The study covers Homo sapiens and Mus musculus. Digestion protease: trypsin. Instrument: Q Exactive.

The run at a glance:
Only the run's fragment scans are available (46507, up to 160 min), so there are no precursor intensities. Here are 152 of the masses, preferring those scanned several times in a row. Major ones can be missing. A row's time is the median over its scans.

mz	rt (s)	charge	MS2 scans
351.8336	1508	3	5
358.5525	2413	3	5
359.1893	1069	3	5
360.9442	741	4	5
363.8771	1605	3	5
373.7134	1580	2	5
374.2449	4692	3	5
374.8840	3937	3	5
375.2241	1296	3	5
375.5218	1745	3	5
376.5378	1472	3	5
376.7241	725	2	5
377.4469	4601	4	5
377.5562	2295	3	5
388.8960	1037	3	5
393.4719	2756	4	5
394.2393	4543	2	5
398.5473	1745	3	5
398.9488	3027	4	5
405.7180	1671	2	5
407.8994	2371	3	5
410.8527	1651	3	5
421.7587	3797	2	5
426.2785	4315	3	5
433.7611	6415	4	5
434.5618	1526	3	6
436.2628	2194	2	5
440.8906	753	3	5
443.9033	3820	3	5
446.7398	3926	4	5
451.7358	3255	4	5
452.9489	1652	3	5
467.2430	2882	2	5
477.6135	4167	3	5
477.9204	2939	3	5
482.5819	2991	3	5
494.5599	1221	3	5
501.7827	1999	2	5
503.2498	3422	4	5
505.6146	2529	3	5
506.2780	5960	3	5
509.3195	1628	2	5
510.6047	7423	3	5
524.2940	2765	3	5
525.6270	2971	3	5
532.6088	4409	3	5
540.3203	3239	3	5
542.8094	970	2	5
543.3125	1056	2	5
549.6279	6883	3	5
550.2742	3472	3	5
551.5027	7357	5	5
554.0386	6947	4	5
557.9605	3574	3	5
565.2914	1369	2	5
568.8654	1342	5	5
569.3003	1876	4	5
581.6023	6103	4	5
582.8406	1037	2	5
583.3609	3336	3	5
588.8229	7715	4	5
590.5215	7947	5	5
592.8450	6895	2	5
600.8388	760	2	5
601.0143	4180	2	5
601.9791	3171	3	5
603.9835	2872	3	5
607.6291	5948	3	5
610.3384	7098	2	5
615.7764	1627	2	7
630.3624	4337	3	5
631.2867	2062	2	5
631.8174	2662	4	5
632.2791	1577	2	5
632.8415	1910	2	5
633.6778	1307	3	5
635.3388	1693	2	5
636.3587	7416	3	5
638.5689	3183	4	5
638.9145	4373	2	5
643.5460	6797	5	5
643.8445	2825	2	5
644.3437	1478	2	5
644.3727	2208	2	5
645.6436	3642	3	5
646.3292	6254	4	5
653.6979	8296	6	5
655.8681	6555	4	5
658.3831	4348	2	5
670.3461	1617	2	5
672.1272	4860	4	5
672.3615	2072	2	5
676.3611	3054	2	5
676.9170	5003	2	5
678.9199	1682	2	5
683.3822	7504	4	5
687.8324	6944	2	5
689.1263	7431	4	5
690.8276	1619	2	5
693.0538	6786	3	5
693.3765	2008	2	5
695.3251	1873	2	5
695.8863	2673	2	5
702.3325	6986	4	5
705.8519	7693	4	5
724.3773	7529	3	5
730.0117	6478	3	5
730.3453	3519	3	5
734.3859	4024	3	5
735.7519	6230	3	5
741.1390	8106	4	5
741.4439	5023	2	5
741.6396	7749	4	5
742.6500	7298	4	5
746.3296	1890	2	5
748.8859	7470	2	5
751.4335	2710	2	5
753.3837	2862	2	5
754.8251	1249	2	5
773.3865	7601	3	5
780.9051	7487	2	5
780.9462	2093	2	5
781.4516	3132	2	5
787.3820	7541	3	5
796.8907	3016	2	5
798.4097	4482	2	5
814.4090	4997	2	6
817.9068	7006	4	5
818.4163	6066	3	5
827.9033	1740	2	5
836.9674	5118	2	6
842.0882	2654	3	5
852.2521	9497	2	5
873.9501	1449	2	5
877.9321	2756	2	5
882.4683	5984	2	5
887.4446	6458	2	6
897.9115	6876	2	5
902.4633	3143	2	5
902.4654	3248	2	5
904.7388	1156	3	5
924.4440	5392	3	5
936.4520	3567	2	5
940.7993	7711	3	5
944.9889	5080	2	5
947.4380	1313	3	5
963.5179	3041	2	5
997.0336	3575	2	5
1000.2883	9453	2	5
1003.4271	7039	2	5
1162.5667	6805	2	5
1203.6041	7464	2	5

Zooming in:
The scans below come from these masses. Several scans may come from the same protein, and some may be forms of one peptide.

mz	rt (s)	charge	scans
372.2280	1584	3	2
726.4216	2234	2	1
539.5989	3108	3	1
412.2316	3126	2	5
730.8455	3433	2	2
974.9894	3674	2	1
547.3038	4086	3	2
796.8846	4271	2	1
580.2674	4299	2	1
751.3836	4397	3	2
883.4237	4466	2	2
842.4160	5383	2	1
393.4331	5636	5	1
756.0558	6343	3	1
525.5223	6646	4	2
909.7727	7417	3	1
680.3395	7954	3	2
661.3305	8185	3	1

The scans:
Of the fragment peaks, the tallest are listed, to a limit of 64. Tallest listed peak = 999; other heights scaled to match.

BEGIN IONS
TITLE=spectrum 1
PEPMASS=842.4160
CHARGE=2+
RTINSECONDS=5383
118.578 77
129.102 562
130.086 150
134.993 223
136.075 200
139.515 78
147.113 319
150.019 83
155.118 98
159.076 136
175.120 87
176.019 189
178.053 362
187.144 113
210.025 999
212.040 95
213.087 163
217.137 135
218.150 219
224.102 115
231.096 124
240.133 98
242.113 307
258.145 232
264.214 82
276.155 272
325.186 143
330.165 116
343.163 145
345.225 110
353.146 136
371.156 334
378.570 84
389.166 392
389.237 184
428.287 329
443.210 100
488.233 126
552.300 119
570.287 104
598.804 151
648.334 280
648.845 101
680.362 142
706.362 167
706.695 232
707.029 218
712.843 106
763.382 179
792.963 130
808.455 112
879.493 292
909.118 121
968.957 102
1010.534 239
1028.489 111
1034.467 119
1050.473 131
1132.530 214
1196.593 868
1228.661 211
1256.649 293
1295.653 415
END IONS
Proposed peptide: ASTEVGEMAKQYIEK
Probability correct: 99%
Not ruled out: nothing close
Explained peaks: y1 147.113, y2 276.155, y3 389.237, y4 552.300, y5 680.362, y6 808.455, y7 879.493, y8 1010.534, y9++ 570.287, y10 1196.593, y10++ 598.804, y11 1295.653, y11++ 648.334, y13++ 763.382, b2 159.076, b4 389.166, b5 488.233, b11 1132.530, y1-H2O 129.102, y1-NH3 130.086, y2-H2O 258.145, b3-H2O 242.113, b4-H2O 371.156, int(TE-H2O) 213.087, int(TE) 231.096, int(TEV) 330.165, imm Y 136.075

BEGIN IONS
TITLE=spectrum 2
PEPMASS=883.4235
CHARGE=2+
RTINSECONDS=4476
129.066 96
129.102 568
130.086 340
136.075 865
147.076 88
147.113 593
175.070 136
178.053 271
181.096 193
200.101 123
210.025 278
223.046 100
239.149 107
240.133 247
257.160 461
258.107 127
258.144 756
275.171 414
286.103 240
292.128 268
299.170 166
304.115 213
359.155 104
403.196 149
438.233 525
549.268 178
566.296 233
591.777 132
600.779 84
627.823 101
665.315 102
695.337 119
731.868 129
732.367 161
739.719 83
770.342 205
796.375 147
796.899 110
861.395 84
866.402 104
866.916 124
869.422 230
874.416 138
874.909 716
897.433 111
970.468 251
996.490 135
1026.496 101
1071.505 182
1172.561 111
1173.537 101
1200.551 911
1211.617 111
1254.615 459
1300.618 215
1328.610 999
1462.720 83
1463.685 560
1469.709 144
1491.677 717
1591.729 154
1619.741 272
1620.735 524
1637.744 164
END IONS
Proposed peptide: SSEFYRVTTEQYQK
Probability correct: 99%
Not ruled out: nothing close
Explained peaks: y1 147.113, y2 275.171, y3 438.233, y4 566.296, y5 695.337, y6 796.375, y7 897.433, y8 996.490, y11 1462.720, y11++ 731.868, b2 175.070, b3 304.115, b6 770.342, b7 869.422, b8 970.468, b9 1071.505, b10 1200.551, b10++ 600.779, b11 1328.610, b12 1491.677, b13 1619.741, y1-H2O 129.102, y1-NH3 130.086, y2-H2O 257.160, y2-NH3 258.144, y4-NH3 549.268, b3-H2O 286.103, b10-H2O++ 591.777, a2 147.076, a10 1172.561, a11 1300.618, a12 1463.685, a13 1591.729, p-H2O++ 874.416, p-NH3++ 874.909, int(EQ) 258.107, int(QY) 292.128, int(TEQ) 359.155, imm Y 136.075, y11++ M+1 732.367, b13 M+1 1620.735

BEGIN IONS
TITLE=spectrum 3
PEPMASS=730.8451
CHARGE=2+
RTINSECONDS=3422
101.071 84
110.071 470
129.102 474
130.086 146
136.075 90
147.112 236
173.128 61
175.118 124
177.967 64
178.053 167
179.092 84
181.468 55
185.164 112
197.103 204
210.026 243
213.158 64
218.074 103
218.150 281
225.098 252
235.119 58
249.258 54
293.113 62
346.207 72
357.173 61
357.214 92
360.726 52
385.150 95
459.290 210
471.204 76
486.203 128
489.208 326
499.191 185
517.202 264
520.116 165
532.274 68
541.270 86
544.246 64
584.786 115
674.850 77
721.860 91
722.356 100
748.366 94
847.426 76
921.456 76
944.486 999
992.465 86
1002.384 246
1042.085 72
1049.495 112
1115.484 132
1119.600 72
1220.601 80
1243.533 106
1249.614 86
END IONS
Proposed peptide: YESHPVCADLQAK
Probability correct: 99%
Not ruled out: nothing close
Explained peaks: y1 147.112, y2 218.150, y3 346.207, y4 459.290, y7 748.366, y8 847.426, y9 944.486, y10++ 541.270, y11++ 584.786, b2 293.113, b4 517.202, b6++ 357.173, b9 1002.384, b10 1115.484, b11 1243.533, y1-H2O 129.102, y1-NH3 130.086, y10-H2O++ 532.274, b4-H2O 499.191, a4 489.208, int(SH-CO) 197.103, int(SH) 225.098, int(HP) 235.119, int(PVCAD) 486.203, imm Q 101.071, imm H 110.071, imm Y 136.075

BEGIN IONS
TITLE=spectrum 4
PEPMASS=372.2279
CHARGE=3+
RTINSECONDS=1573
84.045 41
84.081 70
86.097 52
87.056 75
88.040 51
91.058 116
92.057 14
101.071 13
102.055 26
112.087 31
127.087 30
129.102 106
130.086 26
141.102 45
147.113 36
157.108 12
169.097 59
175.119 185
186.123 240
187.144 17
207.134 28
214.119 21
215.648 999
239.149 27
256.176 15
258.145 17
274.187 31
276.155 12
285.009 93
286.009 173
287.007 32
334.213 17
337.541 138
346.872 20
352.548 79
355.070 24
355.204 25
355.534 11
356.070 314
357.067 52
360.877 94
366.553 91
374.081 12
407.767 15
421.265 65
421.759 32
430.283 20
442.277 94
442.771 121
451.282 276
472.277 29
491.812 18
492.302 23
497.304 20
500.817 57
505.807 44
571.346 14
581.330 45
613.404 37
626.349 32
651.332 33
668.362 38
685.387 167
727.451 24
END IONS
Proposed peptide: unassigned

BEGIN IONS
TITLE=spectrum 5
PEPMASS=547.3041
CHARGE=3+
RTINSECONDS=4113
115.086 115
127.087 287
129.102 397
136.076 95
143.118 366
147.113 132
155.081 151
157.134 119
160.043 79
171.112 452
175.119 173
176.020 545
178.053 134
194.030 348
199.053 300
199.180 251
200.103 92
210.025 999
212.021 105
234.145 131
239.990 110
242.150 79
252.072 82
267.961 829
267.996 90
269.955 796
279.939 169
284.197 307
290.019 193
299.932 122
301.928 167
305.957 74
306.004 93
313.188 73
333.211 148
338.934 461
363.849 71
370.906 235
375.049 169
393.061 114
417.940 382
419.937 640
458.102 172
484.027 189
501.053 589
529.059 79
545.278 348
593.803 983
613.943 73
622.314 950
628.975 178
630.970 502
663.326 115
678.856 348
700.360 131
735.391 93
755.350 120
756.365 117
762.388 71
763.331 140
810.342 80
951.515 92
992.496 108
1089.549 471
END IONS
Proposed peptide: AVILGPPGSGKGTVCQR
Probability correct: 99%
Not ruled out: nothing close
Explained peaks: y1 175.119, y6 663.326, y10 992.496, y11 1089.549, y11++ 545.278, y12++ 593.803, y13++ 622.314, y14++ 678.856, y15++ 735.391, b2 171.112, b3 284.197, a2 143.118

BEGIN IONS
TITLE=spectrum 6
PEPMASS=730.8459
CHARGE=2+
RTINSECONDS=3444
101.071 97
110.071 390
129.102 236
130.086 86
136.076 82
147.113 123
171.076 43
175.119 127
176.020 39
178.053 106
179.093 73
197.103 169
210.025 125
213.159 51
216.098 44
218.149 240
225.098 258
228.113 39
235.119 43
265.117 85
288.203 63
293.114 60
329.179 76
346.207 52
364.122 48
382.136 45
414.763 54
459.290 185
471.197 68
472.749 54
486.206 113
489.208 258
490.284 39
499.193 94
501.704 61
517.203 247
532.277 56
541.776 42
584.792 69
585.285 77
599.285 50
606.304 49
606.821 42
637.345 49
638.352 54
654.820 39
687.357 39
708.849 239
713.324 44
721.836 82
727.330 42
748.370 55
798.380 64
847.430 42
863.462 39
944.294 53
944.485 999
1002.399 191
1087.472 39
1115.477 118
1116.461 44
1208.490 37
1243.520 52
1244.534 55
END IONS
Same precursor as scan 3 and at about the same time. Recurring here: that scan's y1, y2, y3, y4, y7, y8, y9 and y11++.
Proposed peptide: YESHPVCADLQAK
Probability correct: 99%
Not ruled out: nothing close
Explained peaks: y1 147.113, y2 218.149, y3 346.207, y4 459.290, y7 748.370, y8 847.430, y9 944.485, y9++ 472.749, y11++ 584.792, b2 293.114, b4 517.203, b6 713.324, b9 1002.399, b9++ 501.704, b10 1115.477, b11 1243.520, y1-H2O 129.102, y1-NH3 130.086, y3-NH3 329.179, y10-H2O++ 532.277, b4-H2O 499.193, a2 265.117, a4 489.208, p-H2O++ 721.836, int(SH-CO) 197.103, int(SH) 225.098, int(HP) 235.119, int(PVCADL) 599.285, imm Q 101.071, imm H 110.071, imm Y 136.076, b11 M+1 1244.534

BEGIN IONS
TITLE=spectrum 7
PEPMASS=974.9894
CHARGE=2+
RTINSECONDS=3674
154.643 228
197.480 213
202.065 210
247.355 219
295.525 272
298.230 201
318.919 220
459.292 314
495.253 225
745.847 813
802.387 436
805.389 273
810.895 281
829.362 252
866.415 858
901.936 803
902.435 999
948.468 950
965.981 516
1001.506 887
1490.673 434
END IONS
Compared with scan 6, the neutral mass is about 488.29 Da heavier. Recurring here: scan 6's y4. Moved by the same mass, divided by the ion's charge: that scan's b9 to 1490.673 (b12 here), b9++ to 745.847 (b12++ here).
Proposed peptide: FKRYESHPVC(cam)ADLQAK
Probability correct: 90%
Not ruled out: nothing close
Explained peaks: y4 459.292, y7 805.389, y9 1001.506, b7 948.468, b12 1490.673, b12++ 745.847, b13++ 802.387, b14++ 866.415, b15++ 901.936, p-H2O++ 965.981, b15++ M+1 902.435

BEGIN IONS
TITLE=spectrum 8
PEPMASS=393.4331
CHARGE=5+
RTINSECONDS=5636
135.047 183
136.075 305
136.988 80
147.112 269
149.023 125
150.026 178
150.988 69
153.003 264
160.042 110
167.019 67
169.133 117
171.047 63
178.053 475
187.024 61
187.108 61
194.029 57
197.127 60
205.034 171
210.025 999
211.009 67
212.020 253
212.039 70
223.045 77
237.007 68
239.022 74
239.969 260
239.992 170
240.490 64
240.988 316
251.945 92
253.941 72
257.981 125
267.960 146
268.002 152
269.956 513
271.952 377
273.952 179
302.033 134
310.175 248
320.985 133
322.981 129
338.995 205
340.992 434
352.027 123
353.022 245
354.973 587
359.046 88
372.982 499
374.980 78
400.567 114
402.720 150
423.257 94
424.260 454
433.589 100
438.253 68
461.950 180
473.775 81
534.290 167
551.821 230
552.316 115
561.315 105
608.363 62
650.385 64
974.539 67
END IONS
Proposed peptide: LRQYKDVAKPVIELYK
Probability correct: 99%
Not ruled out: nothing close
Explained peaks: y1 147.112, y2 310.175, y3 423.257, b4 561.315, b6++ 402.720, b8 974.539, b9++ 551.821, b10+++ 400.567, b11+++ 433.589, y4-H2O 534.290, imm Y 136.075

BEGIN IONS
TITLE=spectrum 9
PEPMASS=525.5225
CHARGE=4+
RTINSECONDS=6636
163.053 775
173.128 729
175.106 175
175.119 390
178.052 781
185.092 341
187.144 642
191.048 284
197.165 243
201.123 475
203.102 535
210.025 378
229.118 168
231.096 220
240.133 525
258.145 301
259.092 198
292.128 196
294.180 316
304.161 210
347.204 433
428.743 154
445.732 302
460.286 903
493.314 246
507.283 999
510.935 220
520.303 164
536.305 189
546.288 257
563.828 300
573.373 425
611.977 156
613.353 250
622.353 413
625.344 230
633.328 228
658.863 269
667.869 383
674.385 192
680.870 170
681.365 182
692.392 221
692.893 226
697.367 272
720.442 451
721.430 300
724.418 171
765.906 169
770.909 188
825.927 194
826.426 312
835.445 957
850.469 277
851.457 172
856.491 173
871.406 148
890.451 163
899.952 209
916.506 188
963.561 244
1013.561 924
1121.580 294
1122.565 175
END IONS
Proposed peptide: VTTEQYQKAAEEVEAKFK
Probability correct: 99%
Not ruled out: nothing close
Explained peaks: y2 294.180, y4 493.314, y5 622.353, y6 721.430, y7 850.469, y10 1121.580, y11++ 625.344, y13++ 770.909, b2 201.123, y12-NH3++ 680.870, y14-H2O++ 825.927, y14-NH3++ 826.426, y15-H2O++ 890.451, a2 173.128

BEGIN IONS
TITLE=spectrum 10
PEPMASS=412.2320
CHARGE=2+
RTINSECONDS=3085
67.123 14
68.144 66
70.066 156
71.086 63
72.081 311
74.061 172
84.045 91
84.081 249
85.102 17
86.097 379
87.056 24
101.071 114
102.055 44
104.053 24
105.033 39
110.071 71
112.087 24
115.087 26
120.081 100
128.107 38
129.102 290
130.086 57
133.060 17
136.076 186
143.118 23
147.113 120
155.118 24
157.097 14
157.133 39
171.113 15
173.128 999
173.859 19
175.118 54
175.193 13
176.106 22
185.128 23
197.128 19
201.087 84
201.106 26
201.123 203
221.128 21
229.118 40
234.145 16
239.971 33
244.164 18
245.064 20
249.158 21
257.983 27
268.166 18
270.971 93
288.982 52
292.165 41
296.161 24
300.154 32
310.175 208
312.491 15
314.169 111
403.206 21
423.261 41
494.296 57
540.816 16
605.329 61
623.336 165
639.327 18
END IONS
Proposed peptide: TVEALYK
Probability correct: 99%
Not ruled out: nothing close
Explained peaks: y1 147.113, y2 310.175, y3 423.261, y4 494.296, y5 623.336, b2 201.123, y1-H2O 129.102, y1-NH3 130.086, y2-H2O 292.165, y5-H2O 605.329, a1 74.061, a2 173.128, int(AL-CO) 157.133, int(AL) 185.128, int(EA) 201.087, int(VE) 229.118, int(EAL-H2O) 296.161, int(VEA) 300.154, int(EAL) 314.169, imm V 72.081, imm E-H2O 84.045, imm K-NH3 84.081, imm L/I 86.097, imm E 102.055, imm Y 136.076

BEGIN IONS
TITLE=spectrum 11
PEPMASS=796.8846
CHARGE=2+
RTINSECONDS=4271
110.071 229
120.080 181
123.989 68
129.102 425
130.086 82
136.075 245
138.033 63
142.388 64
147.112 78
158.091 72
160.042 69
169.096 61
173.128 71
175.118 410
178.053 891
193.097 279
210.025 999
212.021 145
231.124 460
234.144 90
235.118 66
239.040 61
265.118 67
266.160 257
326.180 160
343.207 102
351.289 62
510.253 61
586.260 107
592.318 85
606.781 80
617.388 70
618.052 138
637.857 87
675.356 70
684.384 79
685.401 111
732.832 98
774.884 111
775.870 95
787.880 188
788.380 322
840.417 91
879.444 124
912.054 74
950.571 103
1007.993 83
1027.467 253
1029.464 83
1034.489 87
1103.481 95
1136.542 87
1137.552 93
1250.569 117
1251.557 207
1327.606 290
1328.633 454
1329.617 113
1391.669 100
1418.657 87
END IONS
Proposed peptide: GGARDEQGFGGAFPAR
Probability correct: 99%
Not ruled out: nothing close
Explained peaks: y1 175.118, y3 343.207, y7 675.356, y9 879.444, y11 1136.542, y12 1251.557, b6 586.260, b12 1103.481, b15 1418.657, y3-NH3 326.180, a3 158.091, p-H2O++ 787.880, imm F 120.080, p-H2O++ M+1 788.380, y11 M+1 1137.552

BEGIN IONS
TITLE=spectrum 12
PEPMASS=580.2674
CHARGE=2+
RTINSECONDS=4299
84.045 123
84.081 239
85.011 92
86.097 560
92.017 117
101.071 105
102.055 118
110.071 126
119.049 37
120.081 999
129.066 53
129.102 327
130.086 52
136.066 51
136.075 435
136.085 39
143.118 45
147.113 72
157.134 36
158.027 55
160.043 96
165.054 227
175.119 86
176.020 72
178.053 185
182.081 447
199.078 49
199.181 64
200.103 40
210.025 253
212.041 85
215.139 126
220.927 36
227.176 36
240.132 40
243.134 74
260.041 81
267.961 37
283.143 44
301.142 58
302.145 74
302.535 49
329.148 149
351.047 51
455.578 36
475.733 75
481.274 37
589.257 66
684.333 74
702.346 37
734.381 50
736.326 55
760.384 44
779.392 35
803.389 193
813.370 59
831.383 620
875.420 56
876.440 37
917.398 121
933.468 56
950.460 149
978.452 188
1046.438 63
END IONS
Proposed peptide: LEERSSEFY
Probability correct: 98%
Not ruled out: nothing close
Explained peaks: y1 182.081, y2 329.148, y7 917.398, y8 1046.438, b2 243.134, b6 702.346, b7 831.383, b8 978.452, b6-H2O 684.333, b7-H2O 813.370, a2 215.139, a7 803.389, a8 950.460, imm E-H2O 84.045, imm L/I 86.097, imm E 102.055, imm F 120.081, imm Y 136.075

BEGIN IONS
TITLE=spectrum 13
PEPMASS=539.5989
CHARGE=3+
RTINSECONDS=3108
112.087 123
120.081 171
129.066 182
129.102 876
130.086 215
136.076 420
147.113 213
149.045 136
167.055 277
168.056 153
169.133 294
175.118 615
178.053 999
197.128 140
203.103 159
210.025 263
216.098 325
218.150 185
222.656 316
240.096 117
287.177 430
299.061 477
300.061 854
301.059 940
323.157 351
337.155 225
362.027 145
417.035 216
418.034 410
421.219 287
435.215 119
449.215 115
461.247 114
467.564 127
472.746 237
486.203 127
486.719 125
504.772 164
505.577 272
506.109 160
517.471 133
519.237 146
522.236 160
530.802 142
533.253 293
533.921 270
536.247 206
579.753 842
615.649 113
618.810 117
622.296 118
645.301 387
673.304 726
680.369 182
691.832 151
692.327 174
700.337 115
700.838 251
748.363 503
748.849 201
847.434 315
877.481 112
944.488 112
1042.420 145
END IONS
Compared with scan 6, this peptide measures about 156.10 Da heavier. Recurring here: scan 6's y1, y2, y7, y8, y9 and y9++. Moved by the same mass, divided by the ion's charge: that scan's b2 to 449.215 (b3 here), b4 to 673.304 (b5 here), b9++ to 579.753 (b10++ here).
Proposed peptide: RYESHPVCADLQAK
Probability correct: 99%
Not ruled out: nothing close
Explained peaks: y1 147.113, y2 218.150, y7 748.363, y8 847.434, y9 944.488, y9++ 472.746, b3 449.215, b4 536.247, b5 673.304, b5++ 337.155, b7++ 435.215, b8++ 486.719, b9++ 522.236, b10++ 579.753, y1-H2O 129.102, y1-NH3 130.086, a3 421.219, p-NH3+++ 533.921, int(PVCAD) 486.203, imm R-NH3 112.087, imm Y 136.076

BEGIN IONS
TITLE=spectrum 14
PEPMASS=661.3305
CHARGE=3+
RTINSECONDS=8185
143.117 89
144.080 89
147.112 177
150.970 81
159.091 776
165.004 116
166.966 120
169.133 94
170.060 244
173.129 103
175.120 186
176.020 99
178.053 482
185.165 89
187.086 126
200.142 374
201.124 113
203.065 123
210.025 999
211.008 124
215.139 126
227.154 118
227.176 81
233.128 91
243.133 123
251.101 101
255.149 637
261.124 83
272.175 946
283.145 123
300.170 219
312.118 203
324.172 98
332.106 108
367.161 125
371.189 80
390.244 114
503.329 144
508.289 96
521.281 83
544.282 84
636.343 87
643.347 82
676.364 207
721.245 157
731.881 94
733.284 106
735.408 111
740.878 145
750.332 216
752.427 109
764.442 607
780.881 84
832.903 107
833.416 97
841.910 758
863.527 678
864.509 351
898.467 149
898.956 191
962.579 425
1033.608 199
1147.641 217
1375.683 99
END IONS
Proposed peptide: WLSDECTNAVVNFLSRK
Probability correct: 99%
Not ruled out: nothing close
Explained peaks: y1 147.112, y3 390.244, y4 503.329, y6 764.442, y8 962.579, y9 1033.608, y10 1147.641, y12++ 676.364, y13++ 740.878, y15++ 841.910, y16++ 898.467, b2 300.170, y13-H2O++ 731.881, y15-H2O++ 832.903, a2 272.175, int(LS-CO) 173.129, int(LS) 201.124, int(SD) 203.065, int(SDE) 332.106, imm W 159.091

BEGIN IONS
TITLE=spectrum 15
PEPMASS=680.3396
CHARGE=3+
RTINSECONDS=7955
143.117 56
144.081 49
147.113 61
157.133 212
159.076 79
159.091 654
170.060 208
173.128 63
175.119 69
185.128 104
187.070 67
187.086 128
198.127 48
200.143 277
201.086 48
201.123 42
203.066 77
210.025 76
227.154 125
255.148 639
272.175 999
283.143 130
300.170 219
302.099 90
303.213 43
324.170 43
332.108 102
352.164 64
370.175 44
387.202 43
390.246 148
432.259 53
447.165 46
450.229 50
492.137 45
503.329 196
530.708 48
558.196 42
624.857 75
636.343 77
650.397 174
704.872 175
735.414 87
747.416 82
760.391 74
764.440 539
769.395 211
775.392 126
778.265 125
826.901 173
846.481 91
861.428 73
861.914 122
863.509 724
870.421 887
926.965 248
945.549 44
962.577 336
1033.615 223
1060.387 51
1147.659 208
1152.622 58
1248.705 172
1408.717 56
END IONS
Compared with scan 14, this peptide measures about 57.03 Da heavier. Shared peaks include that scan's b2, y1, y3, y4, y6, y8, y9 and y10. Moved by the same mass, divided by the ion's charge: scan 14's y12++ to 704.872, y13++ to 769.395, y15++ to 870.421, y16++ to 926.965.
Proposed peptide: WLSDEC(cam)TNAVVNFLSRK
Probability correct: 99%
Not ruled out: nothing close
Explained peaks: y1 147.113, y2 303.213, y3 390.246, y4 503.329, y5 650.397, y6 764.440, y7 863.509, y7++ 432.259, y8 962.577, y9 1033.615, y10 1147.659, y11 1248.705, y11++ 624.857, y12++ 704.872, y13++ 769.395, y14++ 826.901, y15++ 870.421, y16++ 926.965, b2 300.170, b3 387.202, y6-NH3 747.416, y7-NH3 846.481, y8-NH3 945.549, y13-H2O++ 760.391, y15-NH3++ 861.914, a2 272.175, int(LS-CO) 173.128, int(LS) 201.123, int(SD) 203.066, int(SDE) 332.108, int(C(cam)TNA) 447.165, int(SDEC(cam)) 492.137, imm W 159.091

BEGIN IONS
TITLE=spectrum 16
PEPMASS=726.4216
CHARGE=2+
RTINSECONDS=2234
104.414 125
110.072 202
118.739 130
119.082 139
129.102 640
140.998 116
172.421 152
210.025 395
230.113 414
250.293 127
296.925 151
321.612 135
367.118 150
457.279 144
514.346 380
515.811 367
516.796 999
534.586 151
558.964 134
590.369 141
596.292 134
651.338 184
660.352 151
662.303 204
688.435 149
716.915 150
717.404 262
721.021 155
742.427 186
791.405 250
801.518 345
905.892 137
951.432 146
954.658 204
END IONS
Proposed peptide: unidentified

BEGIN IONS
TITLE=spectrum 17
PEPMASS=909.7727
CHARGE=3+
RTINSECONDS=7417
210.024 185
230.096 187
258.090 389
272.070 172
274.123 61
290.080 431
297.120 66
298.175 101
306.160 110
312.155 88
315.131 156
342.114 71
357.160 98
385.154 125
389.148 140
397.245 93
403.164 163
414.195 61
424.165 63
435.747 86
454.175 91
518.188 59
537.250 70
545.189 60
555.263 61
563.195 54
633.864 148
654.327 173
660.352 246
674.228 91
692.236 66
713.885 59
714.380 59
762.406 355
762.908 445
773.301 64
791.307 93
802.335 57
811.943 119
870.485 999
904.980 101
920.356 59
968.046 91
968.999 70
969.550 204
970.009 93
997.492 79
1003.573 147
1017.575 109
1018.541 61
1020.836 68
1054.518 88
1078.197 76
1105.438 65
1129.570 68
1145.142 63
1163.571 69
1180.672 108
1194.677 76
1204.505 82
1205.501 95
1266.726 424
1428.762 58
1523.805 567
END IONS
Proposed peptide: EC(cam)IC(cam)EVEGQVPC(cam)PSLVPLPKEMR
Probability correct: 99%
Not ruled out: nothing close
Explained peaks: y2 306.160, y5 660.352, y7 870.485, y7++ 435.747, y8 969.550, y11 1266.726, y11++ 633.864, y12++ 713.885, y13 1523.805, y13++ 762.406, y14++ 811.943, y17++ 968.999, y18++ 1018.541, b2 290.080, b3 403.164, b4 563.195, b5 692.236, b6 791.307, b7 920.356, b9 1105.438, b10 1204.505, b2-H2O 272.070, b3-H2O 385.154, b4-H2O 545.189, b5-H2O 674.228, b6-H2O 773.301, int(PC(cam)-CO) 230.096, int(PC(cam)) 258.090, int(C(cam)I) 274.123, int(EGQ-H2O) 297.120, int(PSL) 298.175, int(EGQ) 315.131, int(VPC(cam)) 357.160, int(C(cam)EV) 389.148, int(PSLV) 397.245, int(VEGQ) 414.195, int(C(cam)EVE) 518.188, int(PC(cam)PSL) 555.263, int(PC(cam)PSLV) 654.327, y12++ M+1 714.380, y13++ M+1 762.908, b10 M+1 1205.501

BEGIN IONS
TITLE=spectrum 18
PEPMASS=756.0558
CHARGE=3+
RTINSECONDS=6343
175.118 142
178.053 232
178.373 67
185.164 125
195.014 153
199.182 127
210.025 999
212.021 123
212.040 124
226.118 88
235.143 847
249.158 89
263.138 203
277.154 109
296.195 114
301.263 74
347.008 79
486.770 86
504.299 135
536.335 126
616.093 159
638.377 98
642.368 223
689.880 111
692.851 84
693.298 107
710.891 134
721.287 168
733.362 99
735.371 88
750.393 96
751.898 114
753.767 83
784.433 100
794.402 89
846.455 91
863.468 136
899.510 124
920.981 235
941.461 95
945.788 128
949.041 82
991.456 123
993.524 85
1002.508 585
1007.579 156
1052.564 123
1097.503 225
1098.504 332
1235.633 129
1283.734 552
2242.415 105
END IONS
Proposed peptide: YVYDSAFHPDTGEKVVLIGR
Probability correct: 90%
Not ruled out: nothing close
Explained peaks: y1 175.118, y10++ 536.335, y12 1283.734, y12++ 642.368, y13++ 710.891, y14++ 784.433, y16++ 863.468, y17++ 920.981, y18++ 1002.508, b2 263.138, y18-H2O++ 993.524, a2 235.143, p-NH3+++ 750.393

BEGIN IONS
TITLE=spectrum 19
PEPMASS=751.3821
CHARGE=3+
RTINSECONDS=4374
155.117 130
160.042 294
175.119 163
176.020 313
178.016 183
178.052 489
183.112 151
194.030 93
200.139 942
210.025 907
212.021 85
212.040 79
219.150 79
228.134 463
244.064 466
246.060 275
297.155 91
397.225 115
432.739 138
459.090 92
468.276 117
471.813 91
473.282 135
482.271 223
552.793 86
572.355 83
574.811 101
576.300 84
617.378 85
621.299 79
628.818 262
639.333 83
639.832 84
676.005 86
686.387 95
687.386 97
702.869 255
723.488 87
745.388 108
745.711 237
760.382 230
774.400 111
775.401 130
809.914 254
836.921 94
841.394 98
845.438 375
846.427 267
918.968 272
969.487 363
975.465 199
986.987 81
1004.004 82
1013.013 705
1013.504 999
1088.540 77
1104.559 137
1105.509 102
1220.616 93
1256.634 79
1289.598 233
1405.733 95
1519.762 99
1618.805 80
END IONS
Proposed peptide: EREKLHAVNAEEC(cam)NVLQGR
Probability correct: 99%
Not ruled out: nothing close
Explained peaks: y1 175.119, y4 473.282, y5 572.355, y6 686.387, y7 846.427, y8 975.465, y11 1289.598, b6++ 397.225, b7++ 432.739, b8++ 482.271, b10++ 574.811, b11++ 639.333, p-NH3+++ 745.711, b11++ M+1 639.832

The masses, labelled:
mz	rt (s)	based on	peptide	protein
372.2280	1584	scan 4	unknown	-
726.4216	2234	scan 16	unknown	-
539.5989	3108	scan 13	RYESHPVCADLQAK	CHCHD3
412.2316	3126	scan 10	TVEALYK	SLC25A3
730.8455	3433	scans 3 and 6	YESHPVCADLQAK	CHCHD3
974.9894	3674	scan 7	FKRYESHPVC(cam)ADLQAK	CHCHD3
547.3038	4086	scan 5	AVILGPPGSGKGTVCQR	AK4
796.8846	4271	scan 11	GGARDEQGFGGAFPAR	SLC25A46
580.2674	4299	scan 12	LEERSSEFY	CHCHD3
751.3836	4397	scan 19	EREKLHAVNAEEC(cam)NVLQGR	ECI2
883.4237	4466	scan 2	SSEFYRVTTEQYQK	CHCHD3
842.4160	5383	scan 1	ASTEVGEMAKQYIEK	AK4
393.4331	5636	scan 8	LRQYKDVAKPVIELYK	AK4
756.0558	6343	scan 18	YVYDSAFHPDTGEKVVLIGR	SFXN3
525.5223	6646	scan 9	VTTEQYQKAAEEVEAKFK	CHCHD3
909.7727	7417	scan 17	EC(cam)IC(cam)EVEGQVPC(cam)PSLVPLPKEMR	MRPS25
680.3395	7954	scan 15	WLSDEC(cam)TNAVVNFLSRK	ECI2
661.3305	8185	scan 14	WLSDECTNAVVNFLSRK	ECI2

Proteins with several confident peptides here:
- Scans 1, 5 and 8: 3 peptides of Adenylate kinase 4, mitochondrial (AK4, P27144). These scans cover residues 8-24, 46-60 and 171-186 of its 223 residues.
- Scans 2, 3, 6, 7, 9, 12 and 13: 6 peptides of MICOS complex subunit MIC19 (CHCHD3, Q9NX63). These scans cover residues 148-189 of its 227 residues.
- Scans 14, 15 and 19: 2 peptides of Enoyl-CoA delta isomerase 2 (ECI2, O75521). These scans cover residues 356-391 of its 394 residues.